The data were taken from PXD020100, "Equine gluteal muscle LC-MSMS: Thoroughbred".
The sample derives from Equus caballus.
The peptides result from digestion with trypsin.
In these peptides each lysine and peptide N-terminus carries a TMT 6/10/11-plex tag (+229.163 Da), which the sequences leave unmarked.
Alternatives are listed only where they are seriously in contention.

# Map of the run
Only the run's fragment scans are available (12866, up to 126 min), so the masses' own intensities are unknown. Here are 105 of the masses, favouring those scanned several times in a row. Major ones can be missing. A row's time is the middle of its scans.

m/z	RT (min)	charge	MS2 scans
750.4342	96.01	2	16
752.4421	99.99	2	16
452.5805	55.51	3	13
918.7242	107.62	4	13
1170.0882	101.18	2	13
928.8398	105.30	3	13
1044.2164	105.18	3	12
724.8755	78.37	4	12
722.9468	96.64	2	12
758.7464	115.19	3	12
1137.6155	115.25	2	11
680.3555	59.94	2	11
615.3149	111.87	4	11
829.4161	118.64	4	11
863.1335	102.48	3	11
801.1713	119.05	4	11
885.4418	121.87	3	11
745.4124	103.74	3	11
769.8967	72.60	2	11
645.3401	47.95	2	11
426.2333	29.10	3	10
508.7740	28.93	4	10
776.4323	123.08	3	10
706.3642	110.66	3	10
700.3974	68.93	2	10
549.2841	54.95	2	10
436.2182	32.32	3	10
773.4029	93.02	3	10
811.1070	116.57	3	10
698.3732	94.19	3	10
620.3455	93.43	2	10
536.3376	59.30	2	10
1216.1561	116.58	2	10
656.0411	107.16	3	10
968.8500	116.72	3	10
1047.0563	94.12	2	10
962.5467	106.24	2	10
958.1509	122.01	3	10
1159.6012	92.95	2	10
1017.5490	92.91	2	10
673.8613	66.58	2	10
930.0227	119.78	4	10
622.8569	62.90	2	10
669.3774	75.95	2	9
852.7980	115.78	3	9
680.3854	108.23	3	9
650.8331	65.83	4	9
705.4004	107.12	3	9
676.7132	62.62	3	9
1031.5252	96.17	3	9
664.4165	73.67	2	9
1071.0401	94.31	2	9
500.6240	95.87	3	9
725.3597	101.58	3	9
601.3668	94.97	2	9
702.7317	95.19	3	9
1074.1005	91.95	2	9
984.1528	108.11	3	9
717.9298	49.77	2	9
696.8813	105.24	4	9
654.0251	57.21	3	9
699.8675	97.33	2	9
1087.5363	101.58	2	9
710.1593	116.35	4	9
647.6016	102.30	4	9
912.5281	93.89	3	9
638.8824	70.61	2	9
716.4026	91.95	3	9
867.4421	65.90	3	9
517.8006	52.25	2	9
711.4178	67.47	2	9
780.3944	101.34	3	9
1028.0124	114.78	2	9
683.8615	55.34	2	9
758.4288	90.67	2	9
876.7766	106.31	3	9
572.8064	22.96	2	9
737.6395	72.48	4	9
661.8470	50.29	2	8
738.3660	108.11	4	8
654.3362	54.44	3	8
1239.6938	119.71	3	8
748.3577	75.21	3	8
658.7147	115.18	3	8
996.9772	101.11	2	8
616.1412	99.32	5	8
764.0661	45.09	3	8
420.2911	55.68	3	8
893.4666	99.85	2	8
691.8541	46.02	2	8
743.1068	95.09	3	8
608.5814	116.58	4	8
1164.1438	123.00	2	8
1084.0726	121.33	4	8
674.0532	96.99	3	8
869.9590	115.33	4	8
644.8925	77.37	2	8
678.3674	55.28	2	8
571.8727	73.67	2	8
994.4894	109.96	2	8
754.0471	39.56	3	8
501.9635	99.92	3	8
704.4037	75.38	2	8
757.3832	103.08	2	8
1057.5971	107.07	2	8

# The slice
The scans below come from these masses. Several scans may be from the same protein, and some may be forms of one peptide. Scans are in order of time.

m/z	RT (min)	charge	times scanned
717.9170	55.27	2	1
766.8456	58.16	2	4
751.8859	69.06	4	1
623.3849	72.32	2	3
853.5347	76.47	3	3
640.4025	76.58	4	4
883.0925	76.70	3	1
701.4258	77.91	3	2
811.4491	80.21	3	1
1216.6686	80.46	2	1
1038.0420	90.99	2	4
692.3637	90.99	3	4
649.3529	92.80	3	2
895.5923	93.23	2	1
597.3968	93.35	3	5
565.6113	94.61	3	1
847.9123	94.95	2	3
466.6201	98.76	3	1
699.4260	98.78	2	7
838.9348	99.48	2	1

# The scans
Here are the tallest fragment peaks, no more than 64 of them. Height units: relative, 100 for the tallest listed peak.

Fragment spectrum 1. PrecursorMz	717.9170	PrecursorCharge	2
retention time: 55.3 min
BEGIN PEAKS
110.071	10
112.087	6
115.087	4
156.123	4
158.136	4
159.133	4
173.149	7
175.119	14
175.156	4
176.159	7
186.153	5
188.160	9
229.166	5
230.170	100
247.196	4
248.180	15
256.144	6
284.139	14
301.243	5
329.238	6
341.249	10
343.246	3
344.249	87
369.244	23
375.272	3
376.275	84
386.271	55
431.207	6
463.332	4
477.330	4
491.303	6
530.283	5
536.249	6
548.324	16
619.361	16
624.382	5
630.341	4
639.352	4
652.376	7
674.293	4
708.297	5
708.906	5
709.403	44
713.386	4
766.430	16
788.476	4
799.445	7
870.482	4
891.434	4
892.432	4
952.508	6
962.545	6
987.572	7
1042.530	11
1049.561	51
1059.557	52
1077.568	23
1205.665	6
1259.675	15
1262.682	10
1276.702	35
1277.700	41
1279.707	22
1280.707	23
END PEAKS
Proposed sequence: RPWFAGDK
Estimated probability: 99%
Marked peaks: 376.275 [y1], 491.303 [y2], 548.324 [y3], 619.361 [y4], 766.430 [y5], 952.508 [y6], 1049.561 [y7], 386.271 [b1], 1059.557 [b7], 530.283 [b7²⁺], 652.376 [b3-NH3], 799.445 [b4-NH3], 870.482 [b5-NH3], 1042.530 [b7-NH3], 708.906 [parent-H2O²⁺], 709.403 [parent-NH3²⁺], 431.207 [internal PWF], 674.293 [internal PWFAGD], 112.087 [Imm-R-NH3], 230.170 [tag ion]

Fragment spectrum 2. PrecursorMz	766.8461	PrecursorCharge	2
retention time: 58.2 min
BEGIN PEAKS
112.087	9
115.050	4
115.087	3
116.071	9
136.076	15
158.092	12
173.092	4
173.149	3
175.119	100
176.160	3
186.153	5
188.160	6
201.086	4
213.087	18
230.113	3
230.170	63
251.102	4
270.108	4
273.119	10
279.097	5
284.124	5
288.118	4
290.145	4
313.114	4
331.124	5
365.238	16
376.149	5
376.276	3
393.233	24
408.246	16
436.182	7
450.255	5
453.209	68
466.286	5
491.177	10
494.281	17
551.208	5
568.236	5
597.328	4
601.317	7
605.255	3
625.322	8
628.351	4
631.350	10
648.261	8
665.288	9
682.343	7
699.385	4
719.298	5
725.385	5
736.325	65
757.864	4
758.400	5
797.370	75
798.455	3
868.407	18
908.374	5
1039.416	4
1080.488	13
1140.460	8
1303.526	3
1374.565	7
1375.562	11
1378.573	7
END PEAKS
Proposed sequence: YTMGDAPDYDR
Estimated probability: 99%
Marked peaks: 175.119 [y1], 290.145 [y2], 453.209 [y3], 568.236 [y4], 665.288 [y5], 736.325 [y6], 908.374 [y8], 1039.416 [y9], 1140.460 [y10], 393.233 [b1], 494.281 [b2], 625.322 [b3], 682.343 [b4], 797.370 [b5], 868.407 [b6], 1080.488 [b8], 158.092 [y1-NH3], 273.119 [y2-NH3], 436.182 [y3-NH3], 551.208 [y4-NH3], 648.261 [y5-NH3], 719.298 [y6-NH3], 365.238 [a1], 466.286 [a2], 597.328 [a3], 213.087 [internal PD], 251.102 [internal DY-CO], 279.097 [internal DY], 284.124 [internal DAP], 376.149 [internal PDY], 491.177 [internal PDYD], 112.087 [Imm-R-NH3], 136.076 [Imm-Y], 230.170 [tag ion]

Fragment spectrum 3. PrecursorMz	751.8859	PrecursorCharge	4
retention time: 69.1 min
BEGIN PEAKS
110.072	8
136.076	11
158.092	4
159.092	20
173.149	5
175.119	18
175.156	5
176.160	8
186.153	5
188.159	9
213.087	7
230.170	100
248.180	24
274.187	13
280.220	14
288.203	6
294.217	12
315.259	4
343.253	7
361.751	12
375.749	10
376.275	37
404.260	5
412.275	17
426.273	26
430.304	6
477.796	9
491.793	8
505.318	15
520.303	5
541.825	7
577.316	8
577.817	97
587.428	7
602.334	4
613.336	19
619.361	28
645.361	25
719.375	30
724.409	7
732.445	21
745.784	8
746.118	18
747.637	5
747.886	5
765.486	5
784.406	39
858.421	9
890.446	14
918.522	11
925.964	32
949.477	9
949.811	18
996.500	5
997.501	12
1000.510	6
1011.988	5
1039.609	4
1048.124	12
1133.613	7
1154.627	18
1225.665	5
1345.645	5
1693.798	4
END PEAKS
Proposed sequence: KYTMGDAPDYDRSQWLNEK
Estimated probability: 99%
Marked peaks: 376.275 [y1], 505.318 [y2], 619.361 [y3], 732.445 [y4], 918.522 [y5], 1133.613 [y7], 645.361 [y8²⁺], 784.406 [y10²⁺], 890.446 [y12²⁺], 925.964 [y13²⁺], 1011.988 [y15²⁺], 587.428 [b1], 294.217 [b1²⁺], 375.749 [b2²⁺], 426.273 [b3²⁺], 491.793 [b4²⁺], 1039.609 [b5], 520.303 [b5²⁺], 1154.627 [b6], 577.817 [b6²⁺], 1225.665 [b7], 613.336 [b7²⁺], 719.375 [b9²⁺], 858.421 [b11²⁺], 602.334 [y3-NH3], 747.637 [parent-NH3⁴⁺], 213.087 [internal PD], 136.076 [Imm-Y], 159.092 [Imm-W], 230.170 [tag ion], 747.886 [parent-NH3⁴⁺ 13C]

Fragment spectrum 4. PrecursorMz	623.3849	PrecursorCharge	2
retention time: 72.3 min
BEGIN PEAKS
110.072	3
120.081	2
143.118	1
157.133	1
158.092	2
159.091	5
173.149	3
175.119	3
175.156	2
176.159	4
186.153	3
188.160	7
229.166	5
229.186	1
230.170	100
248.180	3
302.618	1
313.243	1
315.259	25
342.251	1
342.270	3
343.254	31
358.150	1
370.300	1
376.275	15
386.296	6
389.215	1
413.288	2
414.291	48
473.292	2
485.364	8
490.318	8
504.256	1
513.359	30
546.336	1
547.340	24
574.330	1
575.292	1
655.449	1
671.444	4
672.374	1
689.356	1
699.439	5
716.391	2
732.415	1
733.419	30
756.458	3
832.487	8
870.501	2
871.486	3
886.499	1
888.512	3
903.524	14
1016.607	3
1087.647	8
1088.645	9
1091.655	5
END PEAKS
Proposed sequence: IAVWGNK
Estimated probability: 99%
Marked peaks: 376.275 [y1], 490.318 [y2], 547.340 [y3], 733.419 [y4], 832.487 [y5], 903.524 [y6], 343.254 [b1], 414.291 [b2], 513.359 [b3], 699.439 [b4], 756.458 [b5], 870.501 [b6], 473.292 [y2-NH3], 716.391 [y4-NH3], 886.499 [y6-NH3], 315.259 [a1], 386.296 [a2], 485.364 [a3], 671.444 [a4], 358.150 [internal WGN], 159.091 [Imm-W], 230.170 [tag ion]

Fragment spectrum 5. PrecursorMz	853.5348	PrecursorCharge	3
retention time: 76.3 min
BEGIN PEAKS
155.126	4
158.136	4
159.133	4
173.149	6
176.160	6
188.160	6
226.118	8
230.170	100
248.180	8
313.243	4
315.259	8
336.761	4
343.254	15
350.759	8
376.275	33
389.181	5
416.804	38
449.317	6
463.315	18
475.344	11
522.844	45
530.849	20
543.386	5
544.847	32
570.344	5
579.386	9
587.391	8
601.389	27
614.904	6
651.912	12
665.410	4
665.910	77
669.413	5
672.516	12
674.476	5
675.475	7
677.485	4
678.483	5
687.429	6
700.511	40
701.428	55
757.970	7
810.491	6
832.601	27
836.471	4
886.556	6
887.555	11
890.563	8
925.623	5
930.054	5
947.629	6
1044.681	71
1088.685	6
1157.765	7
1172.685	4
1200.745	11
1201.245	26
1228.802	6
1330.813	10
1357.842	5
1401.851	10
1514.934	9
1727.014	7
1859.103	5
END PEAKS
Proposed sequence: LKPQYLEALPDKVK
Estimated probability: 99%
Marked peaks: 376.275 [y1], 475.344 [y2], 832.601 [y3], 416.804 [y3²⁺], 947.629 [y4], 1044.681 [y5], 522.844 [y5²⁺], 1157.765 [y6], 579.386 [y6²⁺], 1228.802 [y7], 614.904 [y7²⁺], 1357.842 [y8], 1859.103 [y12], 930.054 [y12²⁺], 343.254 [b1], 700.511 [b2], 350.759 [b2²⁺], 925.623 [b4], 463.315 [b4²⁺], 1088.685 [b5], 544.847 [b5²⁺], 601.389 [b6²⁺], 1330.813 [b7], 665.910 [b7²⁺], 1401.851 [b8], 701.428 [b8²⁺], 1514.934 [b9], 757.970 [b9²⁺], 1727.014 [b11], 315.259 [a1], 672.516 [a2], 226.118 [internal PQ], 389.181 [internal PQY], 570.344 [internal PDK], 669.413 [internal PDKV], 230.170 [tag ion]

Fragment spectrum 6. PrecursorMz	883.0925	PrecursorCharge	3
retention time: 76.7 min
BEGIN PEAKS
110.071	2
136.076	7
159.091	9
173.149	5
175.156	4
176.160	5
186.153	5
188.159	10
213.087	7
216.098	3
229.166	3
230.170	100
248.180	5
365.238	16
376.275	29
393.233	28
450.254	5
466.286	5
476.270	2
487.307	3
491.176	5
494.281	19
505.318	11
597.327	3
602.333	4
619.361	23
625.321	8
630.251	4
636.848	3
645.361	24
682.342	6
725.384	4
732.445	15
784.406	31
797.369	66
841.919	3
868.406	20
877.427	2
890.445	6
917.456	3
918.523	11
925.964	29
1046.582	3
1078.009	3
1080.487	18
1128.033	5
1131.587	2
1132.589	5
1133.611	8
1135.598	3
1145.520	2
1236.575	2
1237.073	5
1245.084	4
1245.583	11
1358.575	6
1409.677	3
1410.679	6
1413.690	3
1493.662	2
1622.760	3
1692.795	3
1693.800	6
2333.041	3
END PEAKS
Compared with scan 3, the neutral mass is about 357.26 Da lighter. Shared peaks include scan 3's y3, y4, y5, y7, y8²⁺, y10²⁺, y12²⁺ and y13²⁺. Moved by the same mass: that scan's b5 to 682.342 (b4 here), b6 to 797.369 (b5 here), b7 to 868.406 (b6 here).
Proposed sequence: YTMGDAPDYDRSQWLNEK
Estimated probability: 99%
Marked peaks: 376.275 [y1], 505.318 [y2], 619.361 [y3], 732.445 [y4], 918.523 [y5], 1046.582 [y6], 1133.611 [y7], 645.361 [y8²⁺], 784.406 [y10²⁺], 841.919 [y11²⁺], 890.445 [y12²⁺], 925.964 [y13²⁺], 1128.033 [y17²⁺], 393.233 [b1], 494.281 [b2], 625.321 [b3], 682.342 [b4], 797.369 [b5], 868.406 [b6], 1080.487 [b8], 1358.575 [b10], 487.307 [y2-H2O], 602.333 [y3-NH3], 636.848 [y8-NH3²⁺], 917.456 [y13-NH3²⁺], 476.270 [b2-H2O], 365.238 [a1], 466.286 [a2], 597.327 [a3], 877.427 [parent-NH3³⁺], 213.087 [internal PD], 216.098 [internal SQ], 491.176 [internal PDYD], 136.076 [Imm-Y], 159.091 [Imm-W], 230.170 [tag ion]

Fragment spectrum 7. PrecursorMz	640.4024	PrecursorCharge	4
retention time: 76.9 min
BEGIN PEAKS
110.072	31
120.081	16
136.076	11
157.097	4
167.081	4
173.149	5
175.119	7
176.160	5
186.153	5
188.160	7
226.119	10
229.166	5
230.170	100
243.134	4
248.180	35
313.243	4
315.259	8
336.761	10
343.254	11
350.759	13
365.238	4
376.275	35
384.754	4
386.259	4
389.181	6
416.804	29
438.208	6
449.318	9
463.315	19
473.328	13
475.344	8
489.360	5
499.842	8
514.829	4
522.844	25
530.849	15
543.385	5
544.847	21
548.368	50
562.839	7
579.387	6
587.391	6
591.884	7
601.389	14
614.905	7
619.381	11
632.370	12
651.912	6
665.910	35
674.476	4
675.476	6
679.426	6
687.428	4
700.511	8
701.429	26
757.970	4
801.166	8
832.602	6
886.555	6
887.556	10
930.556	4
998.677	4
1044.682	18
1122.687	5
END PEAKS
Same neutral mass as scan 5, in a different charge state. Recurring here: scan 5's y1, y2, y3, y3²⁺, y5, y5²⁺, y6²⁺ and y7²⁺.
Proposed sequence: LKPQYLEALPDKVK
Estimated probability: 99%
Marked peaks: 376.275 [y1], 475.344 [y2], 832.602 [y3], 416.804 [y3²⁺], 1044.682 [y5], 522.844 [y5²⁺], 579.387 [y6²⁺], 614.905 [y7²⁺], 679.426 [y8²⁺], 343.254 [b1], 700.511 [b2], 350.759 [b2²⁺], 463.315 [b4²⁺], 544.847 [b5²⁺], 601.389 [b6²⁺], 665.910 [b7²⁺], 701.429 [b8²⁺], 757.970 [b9²⁺], 315.259 [a1], 389.181 [internal PQY], 136.076 [Imm-Y], 230.170 [tag ion]

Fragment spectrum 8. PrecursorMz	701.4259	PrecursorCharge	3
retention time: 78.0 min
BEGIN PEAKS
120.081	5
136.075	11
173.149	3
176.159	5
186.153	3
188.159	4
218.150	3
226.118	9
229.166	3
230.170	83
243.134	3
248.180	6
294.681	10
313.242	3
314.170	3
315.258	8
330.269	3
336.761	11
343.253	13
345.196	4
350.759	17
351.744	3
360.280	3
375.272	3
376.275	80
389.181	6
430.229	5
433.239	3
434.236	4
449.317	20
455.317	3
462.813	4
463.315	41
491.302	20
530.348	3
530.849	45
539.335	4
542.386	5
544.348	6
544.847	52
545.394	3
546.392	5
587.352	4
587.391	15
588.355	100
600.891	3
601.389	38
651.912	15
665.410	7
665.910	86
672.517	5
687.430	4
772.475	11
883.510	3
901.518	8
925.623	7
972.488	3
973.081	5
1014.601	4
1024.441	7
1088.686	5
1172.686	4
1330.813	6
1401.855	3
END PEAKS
Against scan 7, this peptide measures about 456.32 Da lighter. The peaks in common include that scan's b1, b2²⁺, b4²⁺, b5²⁺, b6²⁺, b7²⁺ and y1. Moved by the same mass, divided by the ion's charge: scan 7's y5 to 588.355 (y3 here), y5²⁺ to 294.681 (y3²⁺ here).
Proposed sequence: LKPQYLEALPDK
Estimated probability: 99%
Marked peaks: 376.275 [y1], 491.302 [y2], 588.355 [y3], 294.681 [y3²⁺], 772.475 [y5], 901.518 [y6], 1014.601 [y7], 587.352 [y11³⁺], 343.253 [b1], 350.759 [b2²⁺], 925.623 [b4], 463.315 [b4²⁺], 1088.686 [b5], 544.847 [b5²⁺], 601.389 [b6²⁺], 1330.813 [b7], 665.910 [b7²⁺], 1401.855 [b8], 883.510 [y6-H2O], 315.258 [a1], 672.517 [a2], 226.118 [internal PQ], 243.134 [internal LE], 314.170 [internal LEA], 389.181 [internal PQY], 455.317 [internal KP], 136.075 [Imm-Y], 230.170 [tag ion]

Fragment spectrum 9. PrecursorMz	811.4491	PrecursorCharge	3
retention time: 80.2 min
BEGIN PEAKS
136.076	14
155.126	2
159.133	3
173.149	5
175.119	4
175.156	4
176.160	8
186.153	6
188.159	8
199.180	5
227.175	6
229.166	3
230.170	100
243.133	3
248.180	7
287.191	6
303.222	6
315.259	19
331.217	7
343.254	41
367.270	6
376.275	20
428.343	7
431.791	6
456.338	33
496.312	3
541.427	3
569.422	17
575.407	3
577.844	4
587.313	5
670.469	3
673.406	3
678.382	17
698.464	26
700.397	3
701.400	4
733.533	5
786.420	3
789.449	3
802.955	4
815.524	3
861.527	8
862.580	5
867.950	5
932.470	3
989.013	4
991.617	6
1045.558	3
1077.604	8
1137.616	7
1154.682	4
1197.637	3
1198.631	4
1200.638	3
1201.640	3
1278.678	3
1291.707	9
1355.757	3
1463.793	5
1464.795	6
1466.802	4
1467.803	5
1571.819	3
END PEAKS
Proposed sequence: LLLEYTDSNYEEKK
Estimated probability: 99%
Marked peaks: 376.275 [y1], 733.533 [y2], 367.270 [y2²⁺], 862.580 [y3], 431.791 [y3²⁺], 991.617 [y4], 496.312 [y4²⁺], 1154.682 [y5], 577.844 [y5²⁺], 1355.757 [y7], 678.382 [y7²⁺], 1571.819 [y9], 786.420 [y9²⁺], 867.950 [y10²⁺], 932.470 [y11²⁺], 989.013 [y12²⁺], 1045.558 [y13²⁺], 343.254 [b1], 456.338 [b2], 569.422 [b3], 698.464 [b4], 861.527 [b5], 1077.604 [b7], 1278.678 [b9], 315.259 [a1], 428.343 [a2], 541.427 [a3], 670.469 [a4], 199.180 [internal LL-CO], 227.175 [internal LL], 243.133 [internal LE], 136.076 [Imm-Y], 230.170 [tag ion]

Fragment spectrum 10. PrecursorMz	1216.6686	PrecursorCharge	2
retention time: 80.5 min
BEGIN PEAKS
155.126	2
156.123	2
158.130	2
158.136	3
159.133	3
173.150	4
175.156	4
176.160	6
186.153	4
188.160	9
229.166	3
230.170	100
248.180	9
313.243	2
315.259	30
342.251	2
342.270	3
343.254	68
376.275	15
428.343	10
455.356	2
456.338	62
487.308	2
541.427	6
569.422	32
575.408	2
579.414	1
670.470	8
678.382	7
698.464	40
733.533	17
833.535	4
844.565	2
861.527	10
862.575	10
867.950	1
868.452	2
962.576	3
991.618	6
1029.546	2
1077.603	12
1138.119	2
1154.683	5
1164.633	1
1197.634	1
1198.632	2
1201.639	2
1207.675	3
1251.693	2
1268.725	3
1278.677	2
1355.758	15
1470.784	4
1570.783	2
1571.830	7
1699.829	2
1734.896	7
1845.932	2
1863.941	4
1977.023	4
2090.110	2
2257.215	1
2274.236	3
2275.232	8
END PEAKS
The same neutral mass as scan 9, in a different charge state and at about the same time. Recurring here: scan 9's y2, y3, y4, y5, y7, y7²⁺, y9 and y10²⁺.
Proposed sequence: LLLEYTDSNYEEKK
Estimated probability: 99%
Marked peaks: 376.275 [y1], 733.533 [y2], 862.575 [y3], 991.618 [y4], 1154.683 [y5], 1268.725 [y6], 1355.758 [y7], 678.382 [y7²⁺], 1470.784 [y8], 1571.830 [y9], 1734.896 [y10], 867.950 [y10²⁺], 1863.941 [y11], 1977.023 [y12], 2090.110 [y13], 343.254 [b1], 456.338 [b2], 569.422 [b3], 698.464 [b4], 861.527 [b5], 962.576 [b6], 1077.603 [b7], 1164.633 [b8], 1278.677 [b9], 1570.783 [b11], 1699.829 [b12], 844.565 [y3-H2O], 1251.693 [y6-NH3], 1845.932 [y11-H2O], 315.259 [a1], 428.343 [a2], 541.427 [a3], 670.470 [a4], 833.535 [a5], 1207.675 [parent-H2O²⁺], 487.308 [internal EK], 230.170 [tag ion], 868.452 [y10²⁺ 13C]

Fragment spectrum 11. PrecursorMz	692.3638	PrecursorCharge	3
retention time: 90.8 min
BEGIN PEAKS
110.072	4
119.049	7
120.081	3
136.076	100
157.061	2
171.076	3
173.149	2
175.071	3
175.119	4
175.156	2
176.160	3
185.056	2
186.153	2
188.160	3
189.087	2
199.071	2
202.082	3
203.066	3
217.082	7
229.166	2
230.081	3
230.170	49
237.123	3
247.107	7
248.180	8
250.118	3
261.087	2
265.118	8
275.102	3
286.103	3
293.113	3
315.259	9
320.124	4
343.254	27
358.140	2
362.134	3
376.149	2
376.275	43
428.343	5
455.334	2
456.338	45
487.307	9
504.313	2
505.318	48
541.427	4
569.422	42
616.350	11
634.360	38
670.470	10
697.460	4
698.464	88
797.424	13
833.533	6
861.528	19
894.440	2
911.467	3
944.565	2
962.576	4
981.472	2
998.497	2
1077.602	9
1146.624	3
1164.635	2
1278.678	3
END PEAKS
Compared with scan 10, this peptide measures about 357.25 Da lighter. The peaks in common include scan 10's b3, b4, b5, b6, b7, b8, b9 and y1. Shifted by that mass: that scan's y3 to 505.318 (y2 here), y4 to 634.360 (y3 here), y5 to 797.424 (y4 here), y6 to 911.467 (y5 here), y7 to 998.497 (y6 here).
Proposed sequence: LLLEYTDSNYEEK
Estimated probability: 99%
Marked peaks: 376.275 [y1], 505.318 [y2], 634.360 [y3], 797.424 [y4], 911.467 [y5], 998.497 [y6], 343.254 [b1], 456.338 [b2], 569.422 [b3], 698.464 [b4], 861.528 [b5], 962.576 [b6], 1077.602 [b7], 1164.635 [b8], 1278.678 [b9], 487.307 [y2-H2O], 616.350 [y3-H2O], 894.440 [y5-NH3], 981.472 [y6-NH3], 944.565 [b6-H2O], 1146.624 [b8-H2O], 315.259 [a1], 428.343 [a2], 541.427 [a3], 670.470 [a4], 833.533 [a5], 175.071 [internal DS-CO], 185.056 [internal DS-H2O], 189.087 [internal TD-CO], 199.071 [internal TD-H2O], 202.082 [internal SN], 203.066 [internal DS], 217.082 [internal TD], 237.123 [internal YT-CO], 247.107 [internal YT-H2O], 265.118 [internal YT], 275.102 [internal EY-H2O], 293.113 [internal EY], 136.076 [Imm-Y], 230.170 [tag ion]

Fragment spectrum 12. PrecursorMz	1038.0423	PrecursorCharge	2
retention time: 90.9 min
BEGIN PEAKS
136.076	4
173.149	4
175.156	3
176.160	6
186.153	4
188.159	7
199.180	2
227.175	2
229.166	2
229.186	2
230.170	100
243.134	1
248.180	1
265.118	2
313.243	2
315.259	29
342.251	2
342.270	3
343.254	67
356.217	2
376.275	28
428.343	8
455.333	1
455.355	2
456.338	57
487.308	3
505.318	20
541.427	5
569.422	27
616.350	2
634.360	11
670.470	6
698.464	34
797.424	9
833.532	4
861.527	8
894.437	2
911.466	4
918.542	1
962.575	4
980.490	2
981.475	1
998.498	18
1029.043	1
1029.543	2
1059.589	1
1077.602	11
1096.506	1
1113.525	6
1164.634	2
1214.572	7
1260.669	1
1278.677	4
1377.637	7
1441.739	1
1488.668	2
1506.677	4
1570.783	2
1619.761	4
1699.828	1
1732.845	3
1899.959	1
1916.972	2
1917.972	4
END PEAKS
The same neutral mass as scan 11, at another charge and at about the same time. The peaks in common include scan 11's b8, b9, y1, y2, y3, y4, y5 and y6.
Proposed sequence: LLLEYTDSNYEEK
Estimated probability: 99%
Marked peaks: 376.275 [y1], 505.318 [y2], 634.360 [y3], 797.424 [y4], 911.466 [y5], 998.498 [y6], 1113.525 [y7], 1214.572 [y8], 1377.637 [y9], 1506.677 [y10], 1619.761 [y11], 1732.845 [y12], 343.254 [b1], 456.338 [b2], 569.422 [b3], 698.464 [b4], 861.527 [b5], 962.575 [b6], 1077.602 [b7], 1164.634 [b8], 1278.677 [b9], 1441.739 [b10], 1570.783 [b11], 1699.828 [b12], 487.308 [y2-H2O], 616.350 [y3-H2O], 894.437 [y5-NH3], 980.490 [y6-H2O], 981.475 [y6-NH3], 1096.506 [y7-NH3], 1488.668 [y10-H2O], 1059.589 [b7-H2O], 1260.669 [b9-H2O], 315.259 [a1], 428.343 [a2], 541.427 [a3], 670.470 [a4], 833.532 [a5], 1029.043 [parent-H2O²⁺], 1029.543 [parent-NH3²⁺], 199.180 [internal LL-CO], 227.175 [internal LL], 243.134 [internal LE], 265.118 [internal YT], 356.217 [internal LLE], 136.076 [Imm-Y], 230.170 [tag ion]

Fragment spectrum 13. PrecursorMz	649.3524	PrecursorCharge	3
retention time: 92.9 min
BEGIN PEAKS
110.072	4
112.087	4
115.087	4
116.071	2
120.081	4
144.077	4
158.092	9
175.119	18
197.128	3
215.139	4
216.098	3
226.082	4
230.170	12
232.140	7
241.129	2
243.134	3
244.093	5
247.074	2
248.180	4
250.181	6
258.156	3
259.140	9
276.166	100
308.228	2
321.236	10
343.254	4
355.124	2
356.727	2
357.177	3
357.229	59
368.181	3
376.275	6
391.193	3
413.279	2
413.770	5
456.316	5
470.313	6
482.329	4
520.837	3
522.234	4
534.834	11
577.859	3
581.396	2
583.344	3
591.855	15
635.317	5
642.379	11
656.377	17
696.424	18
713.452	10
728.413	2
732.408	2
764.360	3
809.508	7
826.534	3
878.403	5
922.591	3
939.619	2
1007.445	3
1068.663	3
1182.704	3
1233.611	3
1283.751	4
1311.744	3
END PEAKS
Proposed sequence: IRVDILENEIMDTR
Estimated probability: 99%
Marked peaks: 175.119 [y1], 276.166 [y2], 391.193 [y3], 522.234 [y4], 635.317 [y5], 764.360 [y6], 878.403 [y7], 1007.445 [y8], 1233.611 [y10], 343.254 [b1], 250.181 [b2²⁺], 713.452 [b4], 357.229 [b4²⁺], 826.534 [b5], 413.770 [b5²⁺], 939.619 [b6], 470.313 [b6²⁺], 1068.663 [b7], 534.834 [b7²⁺], 1182.704 [b8], 591.855 [b8²⁺], 1311.744 [b9], 656.377 [b9²⁺], 158.092 [y1-NH3], 258.156 [y2-H2O], 259.140 [y2-NH3], 482.329 [b2-NH3], 581.396 [b3-NH3], 696.424 [b4-NH3], 809.508 [b5-NH3], 922.591 [b6-NH3], 583.344 [b8-NH3²⁺], 1283.751 [a9], 215.139 [internal LE-CO], 216.098 [internal EN-CO], 226.082 [internal EN-H2O], 243.134 [internal LE], 244.093 [internal EN], 247.074 [internal MD], 357.177 [internal LEN], 112.087 [Imm-R-NH3], 230.170 [tag ion]

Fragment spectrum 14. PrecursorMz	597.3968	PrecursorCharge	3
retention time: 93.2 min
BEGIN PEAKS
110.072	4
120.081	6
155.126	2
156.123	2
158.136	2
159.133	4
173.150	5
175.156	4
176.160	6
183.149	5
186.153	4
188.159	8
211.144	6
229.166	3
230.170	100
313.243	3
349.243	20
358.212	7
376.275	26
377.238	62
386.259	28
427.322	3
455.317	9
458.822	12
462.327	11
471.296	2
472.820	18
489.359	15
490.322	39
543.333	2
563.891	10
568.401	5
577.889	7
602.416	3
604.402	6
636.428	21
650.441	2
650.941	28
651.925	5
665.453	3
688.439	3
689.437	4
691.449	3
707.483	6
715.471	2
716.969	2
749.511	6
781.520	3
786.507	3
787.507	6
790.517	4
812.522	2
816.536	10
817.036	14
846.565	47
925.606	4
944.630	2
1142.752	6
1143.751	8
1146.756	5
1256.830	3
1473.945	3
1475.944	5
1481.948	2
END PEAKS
Proposed sequence: FLPKPLFLK
Estimated probability: 99%
Marked peaks: 376.275 [y1], 489.359 [y2], 636.428 [y3], 749.511 [y4], 846.565 [y5], 602.416 [y6²⁺], 650.941 [y7²⁺], 707.483 [y8²⁺], 377.238 [b1], 490.322 [b2], 944.630 [b4], 472.820 [b4²⁺], 577.889 [b6²⁺], 349.243 [a1], 462.327 [a2], 183.149 [internal LP-CO], 211.144 [internal LP], 358.212 [internal PLF], 427.322 [internal PK-CO], 455.317 [internal PK], 471.296 [internal PLFL], 568.401 [internal LPK], 665.453 [internal LPKP], 715.471 [internal KPLF], 812.522 [internal PKPLF], 925.606 [internal PKPLFL], 120.081 [Imm-F], 230.170 [tag ion]

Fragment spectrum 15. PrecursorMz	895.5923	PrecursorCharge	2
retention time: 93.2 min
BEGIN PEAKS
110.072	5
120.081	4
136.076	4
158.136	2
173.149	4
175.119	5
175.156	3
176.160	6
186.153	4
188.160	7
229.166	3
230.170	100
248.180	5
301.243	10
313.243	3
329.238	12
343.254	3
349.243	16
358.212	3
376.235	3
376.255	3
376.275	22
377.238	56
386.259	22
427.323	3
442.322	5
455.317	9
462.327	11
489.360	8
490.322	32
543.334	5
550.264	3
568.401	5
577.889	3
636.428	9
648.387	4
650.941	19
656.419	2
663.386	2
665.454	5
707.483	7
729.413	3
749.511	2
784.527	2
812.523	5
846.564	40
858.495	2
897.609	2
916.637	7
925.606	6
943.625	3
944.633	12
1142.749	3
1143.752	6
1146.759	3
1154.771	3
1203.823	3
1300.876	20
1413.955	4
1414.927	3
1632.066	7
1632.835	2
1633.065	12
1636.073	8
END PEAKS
Same neutral mass as scan 14, at another charge and at about the same time. The peaks in common include scan 14's b6²⁺, y1, y2, y3, y4, y5, y7²⁺ and y8²⁺.
Proposed sequence: FLPKPLFLK
Estimated probability: 99%
Marked peaks: 376.275 [y1], 489.360 [y2], 636.428 [y3], 749.511 [y4], 846.564 [y5], 1203.823 [y6], 1300.876 [y7], 650.941 [y7²⁺], 1413.955 [y8], 707.483 [y8²⁺], 377.238 [b1], 490.322 [b2], 944.633 [b4], 1154.771 [b6], 577.889 [b6²⁺], 1414.927 [b8], 349.243 [a1], 462.327 [a2], 916.637 [a4], 358.212 [internal PLF], 427.323 [internal PK-CO], 455.317 [internal PK], 568.401 [internal LPK], 665.454 [internal LPKP], 812.523 [internal PKPLF], 925.606 [internal PKPLFL], 120.081 [Imm-F], 230.170 [tag ion]

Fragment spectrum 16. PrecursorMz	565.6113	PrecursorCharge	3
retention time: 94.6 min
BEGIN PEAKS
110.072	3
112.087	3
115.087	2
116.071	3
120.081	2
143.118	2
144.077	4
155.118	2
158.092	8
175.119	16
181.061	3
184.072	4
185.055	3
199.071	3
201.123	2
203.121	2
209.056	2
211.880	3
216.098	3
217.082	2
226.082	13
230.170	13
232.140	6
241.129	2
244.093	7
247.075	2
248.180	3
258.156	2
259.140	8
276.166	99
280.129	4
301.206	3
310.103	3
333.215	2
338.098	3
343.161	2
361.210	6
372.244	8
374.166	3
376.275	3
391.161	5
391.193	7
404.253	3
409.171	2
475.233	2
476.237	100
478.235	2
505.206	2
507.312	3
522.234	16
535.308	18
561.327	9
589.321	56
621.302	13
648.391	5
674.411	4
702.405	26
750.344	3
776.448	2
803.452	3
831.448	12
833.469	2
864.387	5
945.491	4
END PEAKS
Proposed sequence: MDILENEVMDTR
Estimated probability: 99%
Marked peaks: 175.119 [y1], 276.166 [y2], 391.193 [y3], 522.234 [y4], 621.302 [y5], 750.344 [y6], 864.387 [y7], 361.210 [b1], 476.237 [b2], 589.321 [b3], 702.405 [b4], 831.448 [b5], 945.491 [b6], 158.092 [y1-NH3], 258.156 [y2-H2O], 259.140 [y2-NH3], 374.166 [y3-NH3], 505.206 [y4-NH3], 333.215 [a1], 561.327 [a3], 674.411 [a4], 803.452 [a5], 199.071 [internal DT-H2O], 216.098 [internal EN-CO], 217.082 [internal DT], 226.082 [internal EN-H2O], 244.093 [internal EN], 247.075 [internal MD], 343.161 [internal NEV], 112.087 [Imm-R-NH3], 230.170 [tag ion]

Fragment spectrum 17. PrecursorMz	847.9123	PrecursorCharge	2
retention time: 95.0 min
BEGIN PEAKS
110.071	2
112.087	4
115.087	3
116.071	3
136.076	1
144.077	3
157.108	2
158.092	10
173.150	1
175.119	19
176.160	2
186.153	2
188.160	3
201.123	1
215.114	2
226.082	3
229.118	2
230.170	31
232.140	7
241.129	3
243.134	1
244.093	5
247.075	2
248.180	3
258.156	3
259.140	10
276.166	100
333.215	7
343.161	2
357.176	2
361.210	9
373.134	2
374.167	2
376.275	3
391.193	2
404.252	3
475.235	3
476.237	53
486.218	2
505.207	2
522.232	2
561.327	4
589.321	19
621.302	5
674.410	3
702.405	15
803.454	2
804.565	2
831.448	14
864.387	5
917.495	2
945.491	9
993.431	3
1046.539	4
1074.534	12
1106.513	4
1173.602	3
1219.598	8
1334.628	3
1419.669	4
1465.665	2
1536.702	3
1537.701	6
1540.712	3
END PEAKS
Same neutral mass as scan 16, in a different charge state and at about the same time. Shared peaks include that scan's b5, b6, y1, y2, y3, y4, y5 and y7.
Proposed sequence: MDILENEVMDTR
Estimated probability: 99%
Marked peaks: 175.119 [y1], 276.166 [y2], 391.193 [y3], 522.232 [y4], 621.302 [y5], 864.387 [y7], 993.431 [y8], 1106.513 [y9], 1219.598 [y10], 1334.628 [y11], 361.210 [b1], 476.237 [b2], 589.321 [b3], 702.405 [b4], 831.448 [b5], 945.491 [b6], 1074.534 [b7], 1173.602 [b8], 1419.669 [b10], 157.108 [y1-H2O], 158.092 [y1-NH3], 258.156 [y2-H2O], 259.140 [y2-NH3], 374.167 [y3-NH3], 505.207 [y4-NH3], 333.215 [a1], 561.327 [a3], 674.410 [a4], 803.454 [a5], 917.495 [a6], 1046.539 [a7], 201.123 [internal DI-CO], 226.082 [internal EN-H2O], 229.118 [internal DI], 243.134 [internal LE], 244.093 [internal EN], 247.075 [internal MD], 343.161 [internal NEV], 357.176 [internal LEN], 373.134 [internal ENE], 486.218 [internal LENE], 112.087 [Imm-R-NH3], 230.170 [tag ion]

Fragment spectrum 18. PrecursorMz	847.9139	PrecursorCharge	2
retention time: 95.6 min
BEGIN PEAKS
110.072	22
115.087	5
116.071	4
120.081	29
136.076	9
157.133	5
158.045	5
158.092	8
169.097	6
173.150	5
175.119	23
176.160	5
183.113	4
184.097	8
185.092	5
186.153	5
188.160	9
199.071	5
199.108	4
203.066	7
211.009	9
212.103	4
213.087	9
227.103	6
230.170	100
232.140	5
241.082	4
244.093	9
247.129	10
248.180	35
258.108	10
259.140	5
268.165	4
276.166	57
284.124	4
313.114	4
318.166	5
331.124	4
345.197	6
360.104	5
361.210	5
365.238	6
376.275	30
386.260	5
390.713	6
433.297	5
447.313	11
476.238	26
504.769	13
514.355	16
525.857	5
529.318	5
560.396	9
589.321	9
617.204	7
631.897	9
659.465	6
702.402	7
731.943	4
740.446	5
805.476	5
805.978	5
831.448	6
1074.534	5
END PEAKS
The same neutral mass as scan 16, in a different charge state. The peaks in common include that scan's b1, b2, b3, b4, b5, y1 and y2.
Proposed sequence: MDILENEVMDTR
Estimated probability: 99%
Marked peaks: 175.119 [y1], 276.166 [y2], 361.210 [b1], 476.238 [b2], 589.321 [b3], 702.402 [b4], 831.448 [b5], 1074.534 [b7], 158.092 [y1-NH3], 259.140 [y2-NH3], 230.170 [tag ion]

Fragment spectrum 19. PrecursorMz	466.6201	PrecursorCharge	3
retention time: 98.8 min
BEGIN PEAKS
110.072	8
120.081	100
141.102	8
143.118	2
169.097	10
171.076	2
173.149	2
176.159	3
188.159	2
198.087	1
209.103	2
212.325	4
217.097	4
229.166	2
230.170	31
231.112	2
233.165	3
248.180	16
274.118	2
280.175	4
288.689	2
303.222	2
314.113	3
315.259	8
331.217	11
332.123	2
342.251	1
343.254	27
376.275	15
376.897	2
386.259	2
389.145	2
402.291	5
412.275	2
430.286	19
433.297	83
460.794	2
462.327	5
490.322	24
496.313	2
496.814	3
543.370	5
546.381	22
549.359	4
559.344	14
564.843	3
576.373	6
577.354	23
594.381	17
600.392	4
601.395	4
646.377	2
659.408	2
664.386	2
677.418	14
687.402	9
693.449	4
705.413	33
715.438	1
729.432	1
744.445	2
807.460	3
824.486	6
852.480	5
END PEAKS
Proposed sequence: LFSQFLGK
Estimated probability: 99%
Marked peaks: 376.275 [y1], 433.297 [y2], 546.381 [y3], 693.449 [y4], 343.254 [b1], 490.322 [b2], 577.354 [b3], 705.413 [b4], 852.480 [b5], 559.344 [b3-H2O], 687.402 [b4-H2O], 315.259 [a1], 462.327 [a2], 549.359 [a3], 677.418 [a4], 824.486 [a5], 120.081 [Imm-F], 230.170 [tag ion]

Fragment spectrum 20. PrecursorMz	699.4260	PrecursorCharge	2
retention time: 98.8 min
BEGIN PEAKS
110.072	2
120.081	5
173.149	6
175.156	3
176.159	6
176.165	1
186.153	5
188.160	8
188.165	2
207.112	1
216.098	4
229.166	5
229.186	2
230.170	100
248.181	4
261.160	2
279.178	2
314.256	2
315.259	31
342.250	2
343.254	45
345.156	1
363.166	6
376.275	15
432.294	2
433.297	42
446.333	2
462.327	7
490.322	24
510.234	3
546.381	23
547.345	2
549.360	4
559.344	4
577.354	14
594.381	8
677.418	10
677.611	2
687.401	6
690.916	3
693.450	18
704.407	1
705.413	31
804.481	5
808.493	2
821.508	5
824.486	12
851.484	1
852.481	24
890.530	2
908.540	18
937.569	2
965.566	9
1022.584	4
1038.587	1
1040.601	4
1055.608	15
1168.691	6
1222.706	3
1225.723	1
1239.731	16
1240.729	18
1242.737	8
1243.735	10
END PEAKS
The same neutral mass as scan 19, at another charge and at about the same time. The peaks in common include that scan's b2, b3, b4, b5, y1, y2, y3 and y4.
Proposed sequence: LFSQFLGK
Estimated probability: 99%
Marked peaks: 376.275 [y1], 433.297 [y2], 546.381 [y3], 693.450 [y4], 821.508 [y5], 908.540 [y6], 1055.608 [y7], 343.254 [b1], 490.322 [b2], 577.354 [b3], 705.413 [b4], 852.481 [b5], 965.566 [b6], 1022.584 [b7], 804.481 [y5-NH3], 890.530 [y6-H2O], 1038.587 [y7-NH3], 559.344 [b3-H2O], 687.401 [b4-H2O], 315.259 [a1], 462.327 [a2], 549.360 [a3], 677.418 [a4], 824.486 [a5], 937.569 [a6], 690.916 [parent-NH3²⁺], 216.098 [internal SQ], 261.160 [internal FL], 345.156 [internal FSQ-H2O], 363.166 [internal FSQ], 510.234 [internal FSQF], 120.081 [Imm-F], 230.170 [tag ion]

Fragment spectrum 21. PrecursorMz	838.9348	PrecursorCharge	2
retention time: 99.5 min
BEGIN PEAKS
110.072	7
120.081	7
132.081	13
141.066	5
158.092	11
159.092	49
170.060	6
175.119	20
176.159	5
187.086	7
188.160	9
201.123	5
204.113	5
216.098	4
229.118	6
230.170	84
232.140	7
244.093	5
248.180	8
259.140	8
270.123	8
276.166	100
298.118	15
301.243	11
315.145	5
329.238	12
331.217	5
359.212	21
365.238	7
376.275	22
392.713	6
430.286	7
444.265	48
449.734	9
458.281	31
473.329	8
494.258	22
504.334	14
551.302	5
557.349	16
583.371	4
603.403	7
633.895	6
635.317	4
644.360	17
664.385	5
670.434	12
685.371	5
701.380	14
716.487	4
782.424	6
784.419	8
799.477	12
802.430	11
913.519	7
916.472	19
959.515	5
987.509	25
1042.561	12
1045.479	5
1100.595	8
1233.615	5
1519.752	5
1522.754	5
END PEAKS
Compared with scan 13, the neutral mass is about 269.18 Da lighter. Shared peaks include that scan's y1, y2, y5 and y10. Shifted by that mass: scan 13's b4 to 444.265 (b2 here), b5 to 557.349 (b3 here), b6 to 670.434 (b4 here), b7 to 799.477 (b5 here), b8 to 913.519 (b6 here).
Proposed sequence: VDILENEIMDTR
Estimated probability: 99%
Marked peaks: 175.119 [y1], 276.166 [y2], 635.317 [y5], 1233.615 [y10], 329.238 [b1], 444.265 [b2], 557.349 [b3], 670.434 [b4], 799.477 [b5], 913.519 [b6], 1042.561 [b7], 158.092 [y1-NH3], 259.140 [y2-NH3], 301.243 [a1], 230.170 [tag ion]

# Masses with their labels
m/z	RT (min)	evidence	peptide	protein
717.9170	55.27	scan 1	RPWFAGDK	Glutathione S-transferase (A0A3Q2I9R9)
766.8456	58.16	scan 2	YTMGDAPDYDR	Glutathione S-transferase (A0A3Q2I9R9)
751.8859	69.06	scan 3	KYTMGDAPDYDRSQWLNEK	Glutathione S-transferase (A0A3Q2I9R9)
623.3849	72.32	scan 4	IAVWGNK	a variant or close relative of Glutathione S-transferase (A0A3Q2I9R9)
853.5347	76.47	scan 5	LKPQYLEALPDKVK	Glutathione S-transferase (A0A3Q2I9R9)
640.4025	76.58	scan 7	LKPQYLEALPDKVK	Glutathione S-transferase (A0A3Q2I9R9)
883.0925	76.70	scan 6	YTMGDAPDYDRSQWLNEK	Glutathione S-transferase (A0A3Q2I9R9)
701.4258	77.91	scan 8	LKPQYLEALPDK	Glutathione S-transferase (A0A3Q2I9R9)
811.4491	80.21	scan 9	LLLEYTDSNYEEKK	Glutathione S-transferase (A0A3Q2I9R9)
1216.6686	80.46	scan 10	LLLEYTDSNYEEKK	Glutathione S-transferase (A0A3Q2I9R9)
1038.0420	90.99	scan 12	LLLEYTDSNYEEK	Glutathione S-transferase (A0A3Q2I9R9)
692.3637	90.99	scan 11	LLLEYTDSNYEEK	Glutathione S-transferase (A0A3Q2I9R9)
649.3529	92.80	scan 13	IRVDILENEIMDTR	a variant or close relative of Glutathione S-transferase (A0A3Q2I9R9)
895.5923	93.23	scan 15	FLPKPLFLK	Glutathione S-transferase (A0A3Q2I9R9)
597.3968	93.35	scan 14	FLPKPLFLK	Glutathione S-transferase (A0A3Q2I9R9)
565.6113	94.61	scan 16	MDILENEVMDTR	Glutathione S-transferase (A0A3Q2I9R9)
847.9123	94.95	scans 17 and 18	MDILENEVMDTR	Glutathione S-transferase (A0A3Q2I9R9)
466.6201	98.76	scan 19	LFSQFLGK	Glutathione S-transferase (A0A3Q2I9R9)
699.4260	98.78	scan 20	LFSQFLGK	Glutathione S-transferase (A0A3Q2I9R9)
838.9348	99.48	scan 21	VDILENEIMDTR	a variant or close relative of Glutathione S-transferase (A0A3Q2I9R9)

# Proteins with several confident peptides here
- Scans 1, 2, 3, 4, 5, 6, 7, 8, 9, 10, 11, 12, 13, 14, 15, 16, 17, 18, 19, 20 and 21: 14 peptides of Glutathione S-transferase (A0A3Q2I9R9) or of its close relatives.